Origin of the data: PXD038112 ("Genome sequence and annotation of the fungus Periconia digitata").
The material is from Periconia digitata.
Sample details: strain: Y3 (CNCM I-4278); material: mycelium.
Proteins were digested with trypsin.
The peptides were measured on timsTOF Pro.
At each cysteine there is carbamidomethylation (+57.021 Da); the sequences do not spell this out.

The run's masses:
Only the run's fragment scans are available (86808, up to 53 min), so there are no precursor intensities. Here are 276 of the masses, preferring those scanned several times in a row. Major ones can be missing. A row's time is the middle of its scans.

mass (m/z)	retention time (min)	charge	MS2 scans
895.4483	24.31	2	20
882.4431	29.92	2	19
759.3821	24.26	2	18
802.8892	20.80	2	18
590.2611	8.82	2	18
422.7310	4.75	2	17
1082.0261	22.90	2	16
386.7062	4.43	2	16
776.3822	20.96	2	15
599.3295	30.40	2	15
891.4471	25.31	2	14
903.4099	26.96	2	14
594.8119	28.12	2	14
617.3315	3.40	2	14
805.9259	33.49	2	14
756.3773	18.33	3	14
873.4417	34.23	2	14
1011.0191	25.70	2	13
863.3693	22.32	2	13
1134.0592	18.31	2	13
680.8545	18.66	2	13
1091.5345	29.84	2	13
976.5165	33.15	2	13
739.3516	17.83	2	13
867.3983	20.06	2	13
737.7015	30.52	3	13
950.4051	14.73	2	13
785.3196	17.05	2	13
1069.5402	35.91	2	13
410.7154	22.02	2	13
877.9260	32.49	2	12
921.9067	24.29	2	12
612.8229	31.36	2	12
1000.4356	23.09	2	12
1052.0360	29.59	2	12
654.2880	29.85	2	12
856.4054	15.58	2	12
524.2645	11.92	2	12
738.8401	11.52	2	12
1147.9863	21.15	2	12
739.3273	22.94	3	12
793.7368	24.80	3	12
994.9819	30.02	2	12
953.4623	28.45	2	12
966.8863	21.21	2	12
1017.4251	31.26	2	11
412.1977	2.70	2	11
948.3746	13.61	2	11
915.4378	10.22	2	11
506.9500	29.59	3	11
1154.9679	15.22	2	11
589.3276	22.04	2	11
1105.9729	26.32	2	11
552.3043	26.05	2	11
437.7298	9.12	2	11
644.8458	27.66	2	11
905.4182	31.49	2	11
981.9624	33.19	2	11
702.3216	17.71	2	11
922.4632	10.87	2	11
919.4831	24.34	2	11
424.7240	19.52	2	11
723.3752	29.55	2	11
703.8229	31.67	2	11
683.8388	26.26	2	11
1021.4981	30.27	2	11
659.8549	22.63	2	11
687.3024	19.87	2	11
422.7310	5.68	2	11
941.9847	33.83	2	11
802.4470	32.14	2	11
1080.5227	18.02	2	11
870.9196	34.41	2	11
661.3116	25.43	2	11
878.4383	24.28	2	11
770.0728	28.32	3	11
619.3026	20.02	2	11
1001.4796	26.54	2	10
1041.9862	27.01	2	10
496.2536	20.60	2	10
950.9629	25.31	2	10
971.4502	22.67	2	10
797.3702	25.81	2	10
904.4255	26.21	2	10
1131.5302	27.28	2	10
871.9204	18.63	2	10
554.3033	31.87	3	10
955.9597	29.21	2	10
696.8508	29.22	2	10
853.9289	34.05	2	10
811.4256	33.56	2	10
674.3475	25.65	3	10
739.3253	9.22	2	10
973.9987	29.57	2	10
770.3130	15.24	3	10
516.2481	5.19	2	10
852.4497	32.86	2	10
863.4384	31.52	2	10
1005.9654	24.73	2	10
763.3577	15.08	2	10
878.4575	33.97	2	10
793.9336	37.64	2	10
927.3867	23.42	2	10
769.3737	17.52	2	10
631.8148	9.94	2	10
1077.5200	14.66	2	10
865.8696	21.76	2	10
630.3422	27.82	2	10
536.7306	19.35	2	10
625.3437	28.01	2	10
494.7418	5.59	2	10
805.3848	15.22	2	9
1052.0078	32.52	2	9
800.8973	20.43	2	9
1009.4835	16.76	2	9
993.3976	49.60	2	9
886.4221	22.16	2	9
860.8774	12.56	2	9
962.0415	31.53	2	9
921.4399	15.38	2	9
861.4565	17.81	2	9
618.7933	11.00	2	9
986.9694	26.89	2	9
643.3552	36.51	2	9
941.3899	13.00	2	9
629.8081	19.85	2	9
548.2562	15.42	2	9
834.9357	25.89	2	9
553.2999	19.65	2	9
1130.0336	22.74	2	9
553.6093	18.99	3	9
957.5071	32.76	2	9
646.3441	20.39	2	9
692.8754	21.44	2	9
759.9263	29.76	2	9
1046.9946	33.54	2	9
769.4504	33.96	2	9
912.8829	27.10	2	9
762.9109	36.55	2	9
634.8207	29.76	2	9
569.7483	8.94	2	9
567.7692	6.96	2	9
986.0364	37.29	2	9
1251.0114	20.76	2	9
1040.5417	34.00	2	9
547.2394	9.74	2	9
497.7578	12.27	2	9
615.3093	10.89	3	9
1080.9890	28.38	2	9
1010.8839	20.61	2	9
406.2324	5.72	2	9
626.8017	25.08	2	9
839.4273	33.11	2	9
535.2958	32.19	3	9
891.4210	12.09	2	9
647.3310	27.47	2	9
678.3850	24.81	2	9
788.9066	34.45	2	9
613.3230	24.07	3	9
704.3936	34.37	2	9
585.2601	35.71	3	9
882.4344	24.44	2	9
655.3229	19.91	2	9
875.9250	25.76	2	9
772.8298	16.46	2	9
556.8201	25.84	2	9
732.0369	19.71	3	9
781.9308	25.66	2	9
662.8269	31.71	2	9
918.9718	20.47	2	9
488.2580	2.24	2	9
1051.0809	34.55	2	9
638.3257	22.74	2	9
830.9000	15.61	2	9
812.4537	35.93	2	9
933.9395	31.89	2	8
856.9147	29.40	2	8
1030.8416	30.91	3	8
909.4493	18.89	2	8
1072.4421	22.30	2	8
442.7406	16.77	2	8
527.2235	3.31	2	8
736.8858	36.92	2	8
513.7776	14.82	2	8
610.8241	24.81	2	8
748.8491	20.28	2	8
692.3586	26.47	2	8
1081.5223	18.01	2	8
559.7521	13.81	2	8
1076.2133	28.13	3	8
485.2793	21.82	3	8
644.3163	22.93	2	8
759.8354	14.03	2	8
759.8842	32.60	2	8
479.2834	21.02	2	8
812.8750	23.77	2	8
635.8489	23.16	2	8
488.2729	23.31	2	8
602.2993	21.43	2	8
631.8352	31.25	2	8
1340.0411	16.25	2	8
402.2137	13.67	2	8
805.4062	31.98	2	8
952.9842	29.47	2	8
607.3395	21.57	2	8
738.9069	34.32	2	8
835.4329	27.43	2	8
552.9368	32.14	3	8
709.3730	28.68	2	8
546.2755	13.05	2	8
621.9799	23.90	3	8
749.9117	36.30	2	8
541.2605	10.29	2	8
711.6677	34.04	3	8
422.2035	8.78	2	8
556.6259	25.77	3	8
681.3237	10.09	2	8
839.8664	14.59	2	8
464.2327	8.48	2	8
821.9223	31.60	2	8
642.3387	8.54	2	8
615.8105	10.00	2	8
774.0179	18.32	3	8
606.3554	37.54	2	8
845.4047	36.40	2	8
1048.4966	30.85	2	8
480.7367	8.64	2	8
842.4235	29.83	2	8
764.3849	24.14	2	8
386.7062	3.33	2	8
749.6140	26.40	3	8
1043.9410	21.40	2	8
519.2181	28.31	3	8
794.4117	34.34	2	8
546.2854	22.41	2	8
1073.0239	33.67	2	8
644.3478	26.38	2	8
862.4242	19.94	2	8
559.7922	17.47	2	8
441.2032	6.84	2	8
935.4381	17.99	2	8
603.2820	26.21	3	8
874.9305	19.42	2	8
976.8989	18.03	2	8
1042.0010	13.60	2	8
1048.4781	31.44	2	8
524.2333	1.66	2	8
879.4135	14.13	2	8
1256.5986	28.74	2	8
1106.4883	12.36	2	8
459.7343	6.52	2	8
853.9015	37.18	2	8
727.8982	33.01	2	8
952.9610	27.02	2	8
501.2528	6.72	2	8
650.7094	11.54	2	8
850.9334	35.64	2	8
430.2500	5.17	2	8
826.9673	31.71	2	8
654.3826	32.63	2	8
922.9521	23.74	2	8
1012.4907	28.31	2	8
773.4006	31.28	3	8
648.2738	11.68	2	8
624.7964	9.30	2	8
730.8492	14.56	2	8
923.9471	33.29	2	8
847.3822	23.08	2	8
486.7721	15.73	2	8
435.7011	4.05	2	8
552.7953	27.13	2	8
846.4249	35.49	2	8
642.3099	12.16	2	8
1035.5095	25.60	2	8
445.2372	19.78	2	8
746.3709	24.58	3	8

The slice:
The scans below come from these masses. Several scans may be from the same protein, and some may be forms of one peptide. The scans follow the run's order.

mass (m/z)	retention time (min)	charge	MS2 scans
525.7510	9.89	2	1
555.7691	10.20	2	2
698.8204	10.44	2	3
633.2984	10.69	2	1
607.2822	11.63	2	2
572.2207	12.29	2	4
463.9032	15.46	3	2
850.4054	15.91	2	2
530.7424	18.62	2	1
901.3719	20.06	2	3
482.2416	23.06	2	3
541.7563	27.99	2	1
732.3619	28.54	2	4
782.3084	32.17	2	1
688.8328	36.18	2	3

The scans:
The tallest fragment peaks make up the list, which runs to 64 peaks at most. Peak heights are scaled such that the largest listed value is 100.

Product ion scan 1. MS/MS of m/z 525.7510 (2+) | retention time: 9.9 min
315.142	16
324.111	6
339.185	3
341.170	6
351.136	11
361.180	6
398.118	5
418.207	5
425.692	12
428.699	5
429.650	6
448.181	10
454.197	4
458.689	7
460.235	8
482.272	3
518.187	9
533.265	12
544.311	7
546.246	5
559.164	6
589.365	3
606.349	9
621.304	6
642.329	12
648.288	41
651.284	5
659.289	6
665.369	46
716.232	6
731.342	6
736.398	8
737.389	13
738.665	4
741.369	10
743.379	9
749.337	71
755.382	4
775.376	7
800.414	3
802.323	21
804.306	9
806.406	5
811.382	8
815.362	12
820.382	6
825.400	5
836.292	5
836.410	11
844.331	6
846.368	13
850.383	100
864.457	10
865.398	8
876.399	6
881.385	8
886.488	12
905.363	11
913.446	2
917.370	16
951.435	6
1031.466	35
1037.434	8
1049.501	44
Ranking:
  SLTTDTAADR | near certain, 99%
From: Phosphatidylserine decarboxylase proenzyme 1, mitochondrial (PSD1, A0A9W4UL96)
Marked peaks: y3 361.180, y8++ 425.692, y5 533.265, y6 648.288, y7 749.337, y8 850.383, b9 876.399

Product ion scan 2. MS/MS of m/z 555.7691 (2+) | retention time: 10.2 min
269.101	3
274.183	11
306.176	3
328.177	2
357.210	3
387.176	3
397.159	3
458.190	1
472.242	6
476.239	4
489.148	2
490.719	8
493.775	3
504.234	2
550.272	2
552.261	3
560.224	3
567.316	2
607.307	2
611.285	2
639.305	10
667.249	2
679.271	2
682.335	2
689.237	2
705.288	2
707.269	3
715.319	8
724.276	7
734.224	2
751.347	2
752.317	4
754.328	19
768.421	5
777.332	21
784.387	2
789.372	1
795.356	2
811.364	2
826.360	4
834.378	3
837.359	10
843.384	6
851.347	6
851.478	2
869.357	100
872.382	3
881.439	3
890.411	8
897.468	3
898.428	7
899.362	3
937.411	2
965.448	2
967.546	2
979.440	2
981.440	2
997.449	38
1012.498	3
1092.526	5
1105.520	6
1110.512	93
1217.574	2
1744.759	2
Ranking:
  LKDDYSDVR | near certain, 99%
From: Uncharacterized protein (PDIGIT_LOCUS11790, A0A9W4XNR1)
Marked peaks: y2 274.183, b3 357.210, b4 472.242, y4 476.239, y8-NH3++ 490.719, y5 639.305, y6 754.328, b7 837.359, y7-H2O 851.347, y7 869.357, y8-H2O 979.440, y8 997.449

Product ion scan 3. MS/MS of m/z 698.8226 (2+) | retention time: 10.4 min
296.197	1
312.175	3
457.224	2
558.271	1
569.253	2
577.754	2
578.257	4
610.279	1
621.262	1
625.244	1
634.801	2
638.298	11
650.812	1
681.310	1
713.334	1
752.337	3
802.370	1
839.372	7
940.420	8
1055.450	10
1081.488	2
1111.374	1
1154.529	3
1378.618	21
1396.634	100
Ranking:
  ELVDTSNPNDHR | near certain, 99%
From: RING-type domain-containing protein (PDIGIT_LOCUS3517, A0A9W4U6S7)
Marked peaks: y2 312.175, b4 457.224, b5 558.271, y10-NH3++ 569.253, y10++ 577.754, y5-NH3 621.262, y5 638.298, y6 752.337, y7 839.372, y8 940.420, y9 1055.450, y10 1154.529, p 1396.634

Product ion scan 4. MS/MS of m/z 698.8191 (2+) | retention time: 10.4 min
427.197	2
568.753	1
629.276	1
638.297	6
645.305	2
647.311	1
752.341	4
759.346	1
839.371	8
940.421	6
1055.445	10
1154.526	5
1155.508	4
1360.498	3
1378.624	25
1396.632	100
Same precursor as scan 3 and at about the same time. Shared peaks include that scan's y5, y6, y7, y8, y9 and y10.
Ranking:
  ELVDTSNPNDHR | near certain, 99%
From: RING-type domain-containing protein (PDIGIT_LOCUS3517, A0A9W4U6S7)
Marked peaks: y3 427.197, y10-H2O++ 568.753, y5 638.297, b6 645.305, y6 752.341, b7 759.346, y7 839.371, y8 940.421, y9 1055.445, y10 1154.526, p 1396.632

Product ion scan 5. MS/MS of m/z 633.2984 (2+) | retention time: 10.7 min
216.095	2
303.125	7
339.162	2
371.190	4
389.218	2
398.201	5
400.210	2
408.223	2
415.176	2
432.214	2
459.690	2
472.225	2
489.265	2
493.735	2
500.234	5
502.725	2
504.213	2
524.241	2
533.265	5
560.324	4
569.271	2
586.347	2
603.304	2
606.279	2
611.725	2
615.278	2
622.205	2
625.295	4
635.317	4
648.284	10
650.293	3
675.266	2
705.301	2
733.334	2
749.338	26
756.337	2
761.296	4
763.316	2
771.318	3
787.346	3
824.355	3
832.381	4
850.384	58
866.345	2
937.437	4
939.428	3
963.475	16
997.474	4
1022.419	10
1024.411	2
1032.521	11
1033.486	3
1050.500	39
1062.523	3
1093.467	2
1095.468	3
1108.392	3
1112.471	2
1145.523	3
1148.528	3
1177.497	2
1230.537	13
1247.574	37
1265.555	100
Compared with scan 1, the neutral mass is about 215.09 Da heavier. The peaks in common include that scan's y5, y6, y7 and y8.
Ranking:
  TNSLTTDTAADR | near certain, 99%
From: Phosphatidylserine decarboxylase proenzyme 1, mitochondrial (PSD1, A0A9W4UL96)
Marked peaks: b2 216.095, b3 303.125, b4-H2O 398.201, y4 432.214, b5-NH3 500.234, y5 533.265, y6 648.284, b7 733.334, y7 749.338, y8-H2O 832.381, y8 850.384, y9 963.475, y10-NH3 1033.486, y10 1050.500

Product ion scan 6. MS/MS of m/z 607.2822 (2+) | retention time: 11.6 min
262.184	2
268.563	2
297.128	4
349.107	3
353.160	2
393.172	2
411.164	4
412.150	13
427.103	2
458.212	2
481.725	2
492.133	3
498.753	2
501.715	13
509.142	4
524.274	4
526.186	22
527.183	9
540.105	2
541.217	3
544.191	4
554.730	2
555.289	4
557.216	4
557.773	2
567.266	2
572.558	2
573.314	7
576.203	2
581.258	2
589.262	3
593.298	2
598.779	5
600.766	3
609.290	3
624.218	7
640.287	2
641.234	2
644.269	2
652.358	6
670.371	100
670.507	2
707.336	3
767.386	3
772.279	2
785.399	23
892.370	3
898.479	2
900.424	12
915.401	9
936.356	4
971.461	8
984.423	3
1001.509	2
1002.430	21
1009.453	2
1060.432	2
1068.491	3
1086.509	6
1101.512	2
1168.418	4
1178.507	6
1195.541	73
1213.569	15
Ranking:
  QNADDPPSELK | near certain, 99%
From: RING-type domain-containing protein (PDIGIT_LOCUS3517, A0A9W4U6S7)
Marked peaks: b4-H2O 411.164, b5-H2O 526.186, b5 544.191, y5 573.314, b6-NH3 624.218, y6-H2O 652.358, y6 670.371, y7-H2O 767.386, y7 785.399, y8 900.424, b9-H2O 936.356, y9 971.461

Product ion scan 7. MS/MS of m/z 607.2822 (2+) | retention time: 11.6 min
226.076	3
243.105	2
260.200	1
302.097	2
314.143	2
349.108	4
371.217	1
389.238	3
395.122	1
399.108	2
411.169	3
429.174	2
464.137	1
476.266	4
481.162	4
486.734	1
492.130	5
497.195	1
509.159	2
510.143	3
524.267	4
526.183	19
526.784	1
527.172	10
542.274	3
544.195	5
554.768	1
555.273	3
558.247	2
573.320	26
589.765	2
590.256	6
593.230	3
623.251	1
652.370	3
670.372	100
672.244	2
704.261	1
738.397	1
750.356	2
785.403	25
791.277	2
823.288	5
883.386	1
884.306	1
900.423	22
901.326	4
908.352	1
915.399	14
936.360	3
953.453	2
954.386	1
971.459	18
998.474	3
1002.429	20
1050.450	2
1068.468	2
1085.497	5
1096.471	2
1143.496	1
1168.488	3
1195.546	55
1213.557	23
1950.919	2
The same precursor as scan 6 and at about the same time. The peaks in common include that scan's b5, y5, y6, y7, y8 and y9.
Ranking:
  QNADDPPSELK | near certain, 99%
From: RING-type domain-containing protein (PDIGIT_LOCUS3517, A0A9W4U6S7)
Marked peaks: b2-NH3 226.076, b2 243.105, y2 260.200, internal ADD 302.097, b3 314.143, y3 389.238, b4-H2O 411.169, b4 429.174, y4 476.266, internal PPSEL 524.267, b5-H2O 526.183, b5-NH3 527.172, b5 544.195, y5 573.320, b6-H2O 623.251, y6-H2O 652.370, y6 670.372, y7 785.403, y8-NH3 883.386, y8 900.423, b9-H2O 936.360, y9-H2O 953.453, b9 954.386, y9 971.459, b10-NH3 1050.450, y10-NH3 1068.468, y10 1085.497, p 1213.557

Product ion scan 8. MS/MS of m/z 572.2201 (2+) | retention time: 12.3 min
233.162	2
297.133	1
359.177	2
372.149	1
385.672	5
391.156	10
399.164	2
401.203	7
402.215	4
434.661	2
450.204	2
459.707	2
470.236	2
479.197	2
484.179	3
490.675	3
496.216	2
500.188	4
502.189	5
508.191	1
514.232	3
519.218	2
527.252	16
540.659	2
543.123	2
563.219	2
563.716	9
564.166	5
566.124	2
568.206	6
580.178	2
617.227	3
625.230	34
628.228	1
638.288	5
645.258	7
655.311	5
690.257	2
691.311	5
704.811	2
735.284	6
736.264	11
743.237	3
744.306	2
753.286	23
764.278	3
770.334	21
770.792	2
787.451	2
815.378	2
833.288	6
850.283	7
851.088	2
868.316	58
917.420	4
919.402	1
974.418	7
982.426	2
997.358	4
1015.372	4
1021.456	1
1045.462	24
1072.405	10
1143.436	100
Ranking:
  AGFDQGS[Phospho]PER | very likely, 95%
From: Uncharacterized protein (PDIGIT_LOCUS11790, A0A9W4XNR1)
Marked peaks: y7-H3PO4++ 385.672, b4 391.156, y7++ 434.661, y4-H3PO4 470.236, b5-NH3 502.189, y8++ 508.191, b5 519.218, y5-H3PO4 527.252, p-H2O++ 563.219, p-NH3++ 563.716, y4 568.206, y5 625.230, b7-H3PO4 645.258, y6-H3PO4 655.311, y6-H2O 735.284, y6-NH3 736.264, b7 743.237, y6 753.286, y7-H3PO4 770.334, y7 868.316, y8-H3PO4 917.420, y9-H3PO4 974.418, y8-H2O 997.358, y8 1015.372, y9 1072.405, p 1143.436

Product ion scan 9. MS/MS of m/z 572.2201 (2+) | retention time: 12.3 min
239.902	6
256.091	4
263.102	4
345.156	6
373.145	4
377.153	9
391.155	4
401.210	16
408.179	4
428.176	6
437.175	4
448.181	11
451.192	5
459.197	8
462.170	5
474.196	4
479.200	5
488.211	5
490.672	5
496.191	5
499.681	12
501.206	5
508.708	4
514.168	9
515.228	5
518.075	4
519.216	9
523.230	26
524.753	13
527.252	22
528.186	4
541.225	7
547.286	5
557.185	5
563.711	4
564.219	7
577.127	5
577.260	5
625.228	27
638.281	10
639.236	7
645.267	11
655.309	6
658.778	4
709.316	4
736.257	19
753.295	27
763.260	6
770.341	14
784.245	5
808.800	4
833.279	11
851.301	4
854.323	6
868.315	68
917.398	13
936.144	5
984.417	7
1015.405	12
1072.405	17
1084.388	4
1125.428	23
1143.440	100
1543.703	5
The same precursor as scan 8 and at about the same time. Shared peaks include scan 8's b4, b5, y5, y6, y7 and y9.
Ranking:
  AGFDQGS[Phospho]PER | near certain, 98%
From: Uncharacterized protein (PDIGIT_LOCUS11790, A0A9W4XNR1)
Marked peaks: internal FD 263.102, b4-H2O 373.145, y6++ 377.153, b4 391.155, y3 401.210, internal GFDQ 448.181, y8-NH3++ 499.681, b5-H2O 501.206, b5 519.216, p-H3PO4++ 523.230, y5-H3PO4 527.252, y9-NH3++ 528.186, p-NH3++ 563.711, y5 625.228, b7-H3PO4 645.267, y6-H3PO4 655.309, y6-NH3 736.257, y6 753.295, y7-H3PO4 770.341, y7-NH3 851.301, y7 868.315, y8-H3PO4 917.398, y8 1015.405, y9 1072.405, p 1143.440

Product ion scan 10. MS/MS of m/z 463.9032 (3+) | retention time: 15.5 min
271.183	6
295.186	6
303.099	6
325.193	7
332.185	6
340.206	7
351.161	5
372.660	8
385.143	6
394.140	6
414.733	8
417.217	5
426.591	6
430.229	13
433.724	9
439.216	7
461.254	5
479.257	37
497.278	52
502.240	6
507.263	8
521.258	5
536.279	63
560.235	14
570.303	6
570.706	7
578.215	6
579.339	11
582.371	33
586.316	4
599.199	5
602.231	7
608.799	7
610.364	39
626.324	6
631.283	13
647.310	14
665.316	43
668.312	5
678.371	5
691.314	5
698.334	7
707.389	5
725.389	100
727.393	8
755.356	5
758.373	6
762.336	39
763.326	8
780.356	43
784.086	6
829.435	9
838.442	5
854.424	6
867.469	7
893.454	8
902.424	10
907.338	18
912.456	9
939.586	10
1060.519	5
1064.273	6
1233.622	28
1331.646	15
Ranking:
  GVRPSLDEGFQGK | near certain, 99%
From: Phosphatidylserine decarboxylase proenzyme 1, mitochondrial (PSD1, A0A9W4UL96)
Marked peaks: b3-H2O 295.186, y3 332.185, y4 479.257, b5 497.278, b10-NH3++ 521.258, y5 536.279, a6 582.371, y11-NH3++ 608.799, b6 610.364, y6-H2O 647.310, y6 665.316, b7-H2O 707.389, b7 725.389, y7-H2O 762.336, y7-NH3 763.326, y7 780.356, b8 854.424, y8 893.454, y11 1233.622

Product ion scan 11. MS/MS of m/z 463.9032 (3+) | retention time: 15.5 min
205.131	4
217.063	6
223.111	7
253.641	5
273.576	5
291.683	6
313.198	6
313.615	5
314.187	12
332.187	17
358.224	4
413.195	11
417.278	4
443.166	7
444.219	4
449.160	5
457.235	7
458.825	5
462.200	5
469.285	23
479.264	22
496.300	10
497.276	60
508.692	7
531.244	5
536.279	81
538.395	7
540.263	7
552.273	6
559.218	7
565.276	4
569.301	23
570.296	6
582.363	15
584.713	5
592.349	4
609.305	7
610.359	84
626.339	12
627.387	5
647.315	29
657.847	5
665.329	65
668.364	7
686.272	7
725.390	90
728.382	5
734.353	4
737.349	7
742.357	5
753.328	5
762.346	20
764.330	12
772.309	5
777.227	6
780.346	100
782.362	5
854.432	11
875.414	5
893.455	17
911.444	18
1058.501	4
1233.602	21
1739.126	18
Same precursor as scan 10 and at about the same time. Shared peaks include scan 10's b7, b8, y3, y4, y5, y6, y7 and y11.
Ranking:
  GVRPSLDEGFQGK | near certain, 99%
From: Phosphatidylserine decarboxylase proenzyme 1, mitochondrial (PSD1, A0A9W4UL96)
Marked peaks: b3 313.198, y3 332.187, internal DEGF 449.160, a5 469.285, y4 479.264, b5 497.276, y5 536.279, b6-H2O 592.349, b6 610.359, y6-H2O 647.315, y12-H2O++ 657.847, y6 665.329, b7 725.390, y7-H2O 762.346, y7 780.346, b8 854.432, y8-H2O 875.414, b9-H2O 893.455, b9 911.444, b10 1058.501, y11 1233.602

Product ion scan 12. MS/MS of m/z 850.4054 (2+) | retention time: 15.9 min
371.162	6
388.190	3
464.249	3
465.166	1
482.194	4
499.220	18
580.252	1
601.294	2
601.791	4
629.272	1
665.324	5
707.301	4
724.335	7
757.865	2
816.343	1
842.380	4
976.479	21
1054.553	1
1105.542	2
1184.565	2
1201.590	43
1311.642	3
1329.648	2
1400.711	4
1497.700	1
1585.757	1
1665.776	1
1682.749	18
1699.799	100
Ranking:
  NANAQPQPENTAAAFR | very likely, 90%
From: RING-type domain-containing protein (PDIGIT_LOCUS3517, A0A9W4U6S7)
Marked peaks: b4 371.162, y4 464.249, b5-NH3 482.194, b5 499.220, y11++ 601.294, y12++ 665.324, b7-NH3 707.301, b7 724.335, y14++ 757.865, y9 976.479, y11-NH3 1184.565, y11 1201.590, y12-H2O 1311.642, y12 1329.648, y14-NH3 1497.700, y15 1585.757, p 1699.799

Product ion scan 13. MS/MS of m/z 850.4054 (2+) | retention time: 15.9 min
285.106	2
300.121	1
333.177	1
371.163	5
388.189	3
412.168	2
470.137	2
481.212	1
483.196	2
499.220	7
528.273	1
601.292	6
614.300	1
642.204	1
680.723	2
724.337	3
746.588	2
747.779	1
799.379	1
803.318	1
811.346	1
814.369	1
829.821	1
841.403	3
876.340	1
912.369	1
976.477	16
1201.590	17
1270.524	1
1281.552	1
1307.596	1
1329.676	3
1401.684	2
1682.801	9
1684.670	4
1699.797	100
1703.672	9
Same precursor as scan 12 and at about the same time. The peaks in common include that scan's b4, b5, b7, y9, y11, y11++ and y12.
Ranking:
  NANAQPQPENTAAAFR | very likely, 90%
From: RING-type domain-containing protein (PDIGIT_LOCUS3517, A0A9W4U6S7)
Marked peaks: b4 371.163, b5-H2O 481.212, b5 499.220, y11++ 601.292, b7 724.337, p-H2O++ 841.403, y9 976.477, y11 1201.590, b13 1307.596, y12 1329.676, p 1699.797

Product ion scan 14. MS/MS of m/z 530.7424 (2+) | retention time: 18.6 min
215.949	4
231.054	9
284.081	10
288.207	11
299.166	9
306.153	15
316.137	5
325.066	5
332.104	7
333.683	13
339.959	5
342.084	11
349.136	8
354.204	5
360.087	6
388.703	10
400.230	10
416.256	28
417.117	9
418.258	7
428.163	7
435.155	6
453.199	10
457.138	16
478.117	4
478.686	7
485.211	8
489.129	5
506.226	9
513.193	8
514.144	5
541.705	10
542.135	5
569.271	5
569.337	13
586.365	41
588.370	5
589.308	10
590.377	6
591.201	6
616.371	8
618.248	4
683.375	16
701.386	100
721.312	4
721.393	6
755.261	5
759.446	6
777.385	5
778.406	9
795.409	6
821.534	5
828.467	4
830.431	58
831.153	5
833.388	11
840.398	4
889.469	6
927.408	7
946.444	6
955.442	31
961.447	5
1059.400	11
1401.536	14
Ranking:
  DDEDGIQIR | near certain, 99%
From: Uncharacterized protein (PDIGIT_LOCUS11790, A0A9W4XNR1)
Marked peaks: y2 288.207, a3 332.104, y3 416.256, b5-H2O 514.144, y5-NH3 569.337, y5 586.365, y6-H2O 683.375, y6 701.386, y7 830.431

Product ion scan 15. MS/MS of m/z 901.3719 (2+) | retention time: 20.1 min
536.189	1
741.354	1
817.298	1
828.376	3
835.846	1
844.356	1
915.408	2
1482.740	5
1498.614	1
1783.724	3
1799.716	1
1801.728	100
Ranking:
  DSTSYFDASPSMSNHR | toss-up, 60%
From: Uncharacterized protein (PDIGIT_LOCUS11790, A0A9W4XNR1), if the peptide is right
Marked peaks: b5-H2O 536.189, y7 828.376, y8 915.408, y13 1498.614

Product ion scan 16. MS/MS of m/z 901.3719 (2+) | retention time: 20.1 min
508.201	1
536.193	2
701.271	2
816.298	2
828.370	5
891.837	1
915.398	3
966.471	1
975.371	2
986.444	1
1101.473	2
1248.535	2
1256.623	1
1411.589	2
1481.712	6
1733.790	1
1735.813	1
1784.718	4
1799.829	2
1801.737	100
Ranking:
  DSTSYFDASPSMSNHR | very likely, 90%
From: Uncharacterized protein (PDIGIT_LOCUS11790, A0A9W4XNR1)
Marked peaks: b5-H2O 536.193, b6 701.271, b7 816.298, y7 828.370, y8 915.398, y9 986.444, y10 1101.473, y11 1248.535, y12 1411.589, p 1801.737

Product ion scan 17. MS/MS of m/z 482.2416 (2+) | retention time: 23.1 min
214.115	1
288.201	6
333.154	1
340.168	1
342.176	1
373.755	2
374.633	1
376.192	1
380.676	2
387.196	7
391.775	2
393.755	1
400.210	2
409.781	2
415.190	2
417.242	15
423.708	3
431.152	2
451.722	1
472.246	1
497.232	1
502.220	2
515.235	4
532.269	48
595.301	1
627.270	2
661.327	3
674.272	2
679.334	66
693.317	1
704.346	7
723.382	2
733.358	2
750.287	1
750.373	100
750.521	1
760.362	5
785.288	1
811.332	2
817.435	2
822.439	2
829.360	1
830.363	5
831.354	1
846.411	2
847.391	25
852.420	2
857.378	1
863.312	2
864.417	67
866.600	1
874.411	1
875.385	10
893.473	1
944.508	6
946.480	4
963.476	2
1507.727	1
Ranking:
  VNFDAELR | long shot, 35%
  VNFADELR | long shot, 15%
From: Phosphatidylserine decarboxylase proenzyme 1, mitochondrial (PSD1, A0A9W4UL96), if the peptide is right
Marked peaks for the first candidate: b2 214.115, y2 288.201, y3 417.242, y7-H2O++ 423.708, y6 750.373, y7-H2O 846.411, y7-NH3 847.391, y7 864.417, p 963.476

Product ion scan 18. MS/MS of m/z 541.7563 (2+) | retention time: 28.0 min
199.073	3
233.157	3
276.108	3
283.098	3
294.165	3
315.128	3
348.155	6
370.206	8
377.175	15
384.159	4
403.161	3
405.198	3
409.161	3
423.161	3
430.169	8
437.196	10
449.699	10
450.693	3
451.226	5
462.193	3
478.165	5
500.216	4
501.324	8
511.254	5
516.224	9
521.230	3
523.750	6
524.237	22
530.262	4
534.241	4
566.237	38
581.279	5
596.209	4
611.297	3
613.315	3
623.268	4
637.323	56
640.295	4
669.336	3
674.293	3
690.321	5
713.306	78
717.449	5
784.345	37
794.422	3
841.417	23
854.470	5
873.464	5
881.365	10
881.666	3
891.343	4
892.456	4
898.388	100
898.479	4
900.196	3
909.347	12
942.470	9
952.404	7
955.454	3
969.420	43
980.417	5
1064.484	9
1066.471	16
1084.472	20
Ranking:
  LANAFEMMR | near certain, 99%
From: RING-type domain-containing protein (PDIGIT_LOCUS3517, A0A9W4U6S7)
Marked peaks: y5-H2O++ 348.155, b4 370.206, y6-NH3++ 384.159, y3 437.196, y7++ 449.699, internal NAFE 462.193, y4 566.237, y5 713.306, y6 784.345, y7-NH3 881.365, y7 898.388, y8-NH3 952.404, y8 969.420

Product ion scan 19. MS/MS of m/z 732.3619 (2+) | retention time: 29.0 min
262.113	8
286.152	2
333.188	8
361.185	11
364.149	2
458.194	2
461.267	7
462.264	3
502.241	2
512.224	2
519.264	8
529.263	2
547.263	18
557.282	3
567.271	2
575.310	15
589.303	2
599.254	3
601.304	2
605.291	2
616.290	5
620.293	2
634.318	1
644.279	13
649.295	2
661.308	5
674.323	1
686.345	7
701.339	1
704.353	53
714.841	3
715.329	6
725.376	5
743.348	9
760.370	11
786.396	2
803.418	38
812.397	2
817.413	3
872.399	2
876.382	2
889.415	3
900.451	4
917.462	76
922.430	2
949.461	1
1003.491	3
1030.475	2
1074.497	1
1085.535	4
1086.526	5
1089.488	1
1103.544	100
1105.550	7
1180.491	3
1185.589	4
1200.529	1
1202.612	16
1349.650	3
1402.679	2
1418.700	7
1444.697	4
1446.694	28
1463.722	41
Ranking:
  GGFVWNVENGGTVK | near certain, 99%
From: Phosphatidylserine decarboxylase proenzyme 1, mitochondrial (PSD1, A0A9W4UL96)
Marked peaks: b3 262.113, internal VW 286.152, a4 333.188, b4 361.185, y5 461.267, b5 547.263, y6 575.310, b6-NH3 644.279, b6 661.308, y7-H2O 686.345, y7 704.353, b7-NH3 743.348, b7 760.370, y8-NH3 786.396, y8 803.418, b8-NH3 872.399, b8 889.415, y9 917.462, y10-H2O 1085.535, y10-NH3 1086.526, y10 1103.544, y11-NH3 1185.589, b12-H2O 1200.529, y11 1202.612, p 1463.722

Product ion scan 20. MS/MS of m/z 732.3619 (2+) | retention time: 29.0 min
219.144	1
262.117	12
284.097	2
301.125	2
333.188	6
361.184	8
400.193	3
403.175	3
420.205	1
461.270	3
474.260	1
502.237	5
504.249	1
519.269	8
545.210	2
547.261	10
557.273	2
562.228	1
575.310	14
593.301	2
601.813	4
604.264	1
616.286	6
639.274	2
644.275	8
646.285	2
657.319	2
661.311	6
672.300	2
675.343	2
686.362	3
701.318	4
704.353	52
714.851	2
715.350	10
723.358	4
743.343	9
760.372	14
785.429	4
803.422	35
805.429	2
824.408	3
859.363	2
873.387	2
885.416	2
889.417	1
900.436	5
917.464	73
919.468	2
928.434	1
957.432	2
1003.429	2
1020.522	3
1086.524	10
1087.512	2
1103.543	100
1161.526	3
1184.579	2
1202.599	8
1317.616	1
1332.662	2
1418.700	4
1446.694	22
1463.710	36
The same precursor as scan 19 and at about the same time. Shared peaks include that scan's b7, b8, y5, y6, y7, y8, y9 and y10.
Ranking:
  GGFVWNVENGGTVK | near certain, 99%
From: Phosphatidylserine decarboxylase proenzyme 1, mitochondrial (PSD1, A0A9W4UL96)
Marked peaks: b3 262.117, a4 333.188, b4 361.184, internal VWN 400.193, y5 461.270, a5 519.269, b5 547.261, y6 575.310, y11-NH3++ 593.301, y11++ 601.813, b6-NH3 644.275, b6 661.311, y12++ 675.343, y7 704.353, p-H2O++ 723.358, b7-NH3 743.343, b7 760.372, y8 803.422, b8 889.417, y9-NH3 900.436, y9 917.464, y10-NH3 1086.524, y10 1103.543, b13 1317.616, y12-NH3 1332.662

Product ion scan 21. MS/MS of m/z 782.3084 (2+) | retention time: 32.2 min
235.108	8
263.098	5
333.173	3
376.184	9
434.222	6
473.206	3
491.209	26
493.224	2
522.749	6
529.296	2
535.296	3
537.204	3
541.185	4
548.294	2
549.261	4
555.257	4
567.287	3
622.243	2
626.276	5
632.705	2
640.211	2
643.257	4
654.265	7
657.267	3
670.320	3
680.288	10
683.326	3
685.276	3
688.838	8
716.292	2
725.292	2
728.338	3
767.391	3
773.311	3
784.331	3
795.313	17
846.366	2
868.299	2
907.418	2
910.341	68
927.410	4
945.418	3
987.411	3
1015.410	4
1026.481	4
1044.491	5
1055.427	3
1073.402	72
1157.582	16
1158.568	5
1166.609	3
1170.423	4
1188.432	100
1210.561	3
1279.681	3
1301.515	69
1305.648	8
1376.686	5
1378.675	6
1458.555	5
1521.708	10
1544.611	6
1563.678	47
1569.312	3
Ranking:
  DFLDYDDMDTGEK | near certain, 99%
From: Uncharacterized protein (PDIGIT_LOCUS11790, A0A9W4XNR1)
Marked peaks: a2 235.108, b2 263.098, y3 333.173, b3 376.184, y4 434.222, b4-H2O 473.206, b4 491.209, y9++ 537.204, a5 626.276, b5 654.265, y6 680.288, p-H2O++ 773.311, y7 795.313, y8 910.341, y9 1073.402, y10-H2O 1170.423, y10 1188.432, y11 1301.515

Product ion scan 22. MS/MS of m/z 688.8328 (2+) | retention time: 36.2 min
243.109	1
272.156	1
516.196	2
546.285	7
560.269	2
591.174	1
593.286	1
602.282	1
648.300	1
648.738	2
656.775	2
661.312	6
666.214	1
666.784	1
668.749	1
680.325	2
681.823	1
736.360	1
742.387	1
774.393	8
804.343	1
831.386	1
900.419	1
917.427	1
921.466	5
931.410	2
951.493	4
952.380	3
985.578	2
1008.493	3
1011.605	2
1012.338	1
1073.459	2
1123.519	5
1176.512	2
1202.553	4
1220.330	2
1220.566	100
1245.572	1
Ranking:
  GVPDSFLDELER | near certain, 99%
From: RING-type domain-containing protein (PDIGIT_LOCUS3517, A0A9W4U6S7)
Marked peaks: y4 546.285, internal PDSFL 560.269, y10-NH3++ 602.282, y5 661.312, p-NH3++ 680.325, y6 774.393, b8 831.386, y7 921.466, y8 1008.493, y9 1123.519, b11 1202.553, y10 1220.566

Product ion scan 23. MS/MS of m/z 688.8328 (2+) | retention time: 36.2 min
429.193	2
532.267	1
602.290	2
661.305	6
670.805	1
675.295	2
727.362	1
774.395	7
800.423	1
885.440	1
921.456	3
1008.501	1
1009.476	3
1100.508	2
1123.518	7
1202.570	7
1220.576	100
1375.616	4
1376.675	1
The same precursor as scan 22 and at about the same time. Recurring here: that scan's b11, y5, y6, y7, y8, y9 and y10.
Ranking:
  GVPDSFLDELER | near certain, 99%
From: RING-type domain-containing protein (PDIGIT_LOCUS3517, A0A9W4U6S7)
Marked peaks: y10-NH3++ 602.290, y5 661.305, internal PDSFLD 675.295, y6 774.395, y7 921.456, y8 1008.501, y9 1123.518, b11 1202.570, y10 1220.576

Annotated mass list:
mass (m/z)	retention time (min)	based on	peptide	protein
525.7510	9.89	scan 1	SLTTDTAADR	PSD1
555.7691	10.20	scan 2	LKDDYSDVR	Uncharacterized protein (A0A9W4XNR1)
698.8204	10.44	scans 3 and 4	ELVDTSNPNDHR	RING-type domain-containing protein (A0A9W4U6S7)
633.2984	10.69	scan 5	TNSLTTDTAADR	PSD1
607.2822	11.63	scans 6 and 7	QNADDPPSELK	RING-type domain-containing protein (A0A9W4U6S7)
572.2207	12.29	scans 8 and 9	AGFDQGS[Phospho]PER	Uncharacterized protein (A0A9W4XNR1)
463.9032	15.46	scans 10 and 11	GVRPSLDEGFQGK	PSD1
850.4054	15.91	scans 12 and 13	NANAQPQPENTAAAFR	RING-type domain-containing protein (A0A9W4U6S7)
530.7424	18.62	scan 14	DDEDGIQIR	Uncharacterized protein (A0A9W4XNR1)
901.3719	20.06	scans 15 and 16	DSTSYFDASPSMSNHR	Uncharacterized protein (A0A9W4XNR1)
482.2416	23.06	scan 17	VNFDAELR (only a guess)	PSD1, if the peptide is right
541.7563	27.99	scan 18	LANAFEMMR	RING-type domain-containing protein (A0A9W4U6S7)
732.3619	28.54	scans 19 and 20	GGFVWNVENGGTVK	PSD1
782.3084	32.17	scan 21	DFLDYDDMDTGEK	Uncharacterized protein (A0A9W4XNR1)
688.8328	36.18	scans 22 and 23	GVPDSFLDELER	RING-type domain-containing protein (A0A9W4U6S7)

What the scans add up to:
- Scans 1, 5, 10, 11, 19 and 20: 4 peptides of Phosphatidylserine decarboxylase proenzyme 1, mitochondrial (PSD1, A0A9W4UL96). These scans cover residues 429-440, 496-508 and 514-527 of its 544 residues. Scan 17 may belong here too.
- Scans 2, 8, 9, 14, 16 and 21: 5 peptides of Uncharacterized protein (PDIGIT_LOCUS11790, A0A9W4XNR1). These scans cover residues 251-263, 379-388, 392-407, 455-463 and 482-490 of its 518 residues. Scan 15 may belong here too.
- Scans 3, 4, 6, 7, 12, 13, 18, 22 and 23: 5 peptides of RING-type domain-containing protein (PDIGIT_LOCUS3517, A0A9W4U6S7). These scans cover residues 39-66, 68-76 and 101-123 of its 205 residues.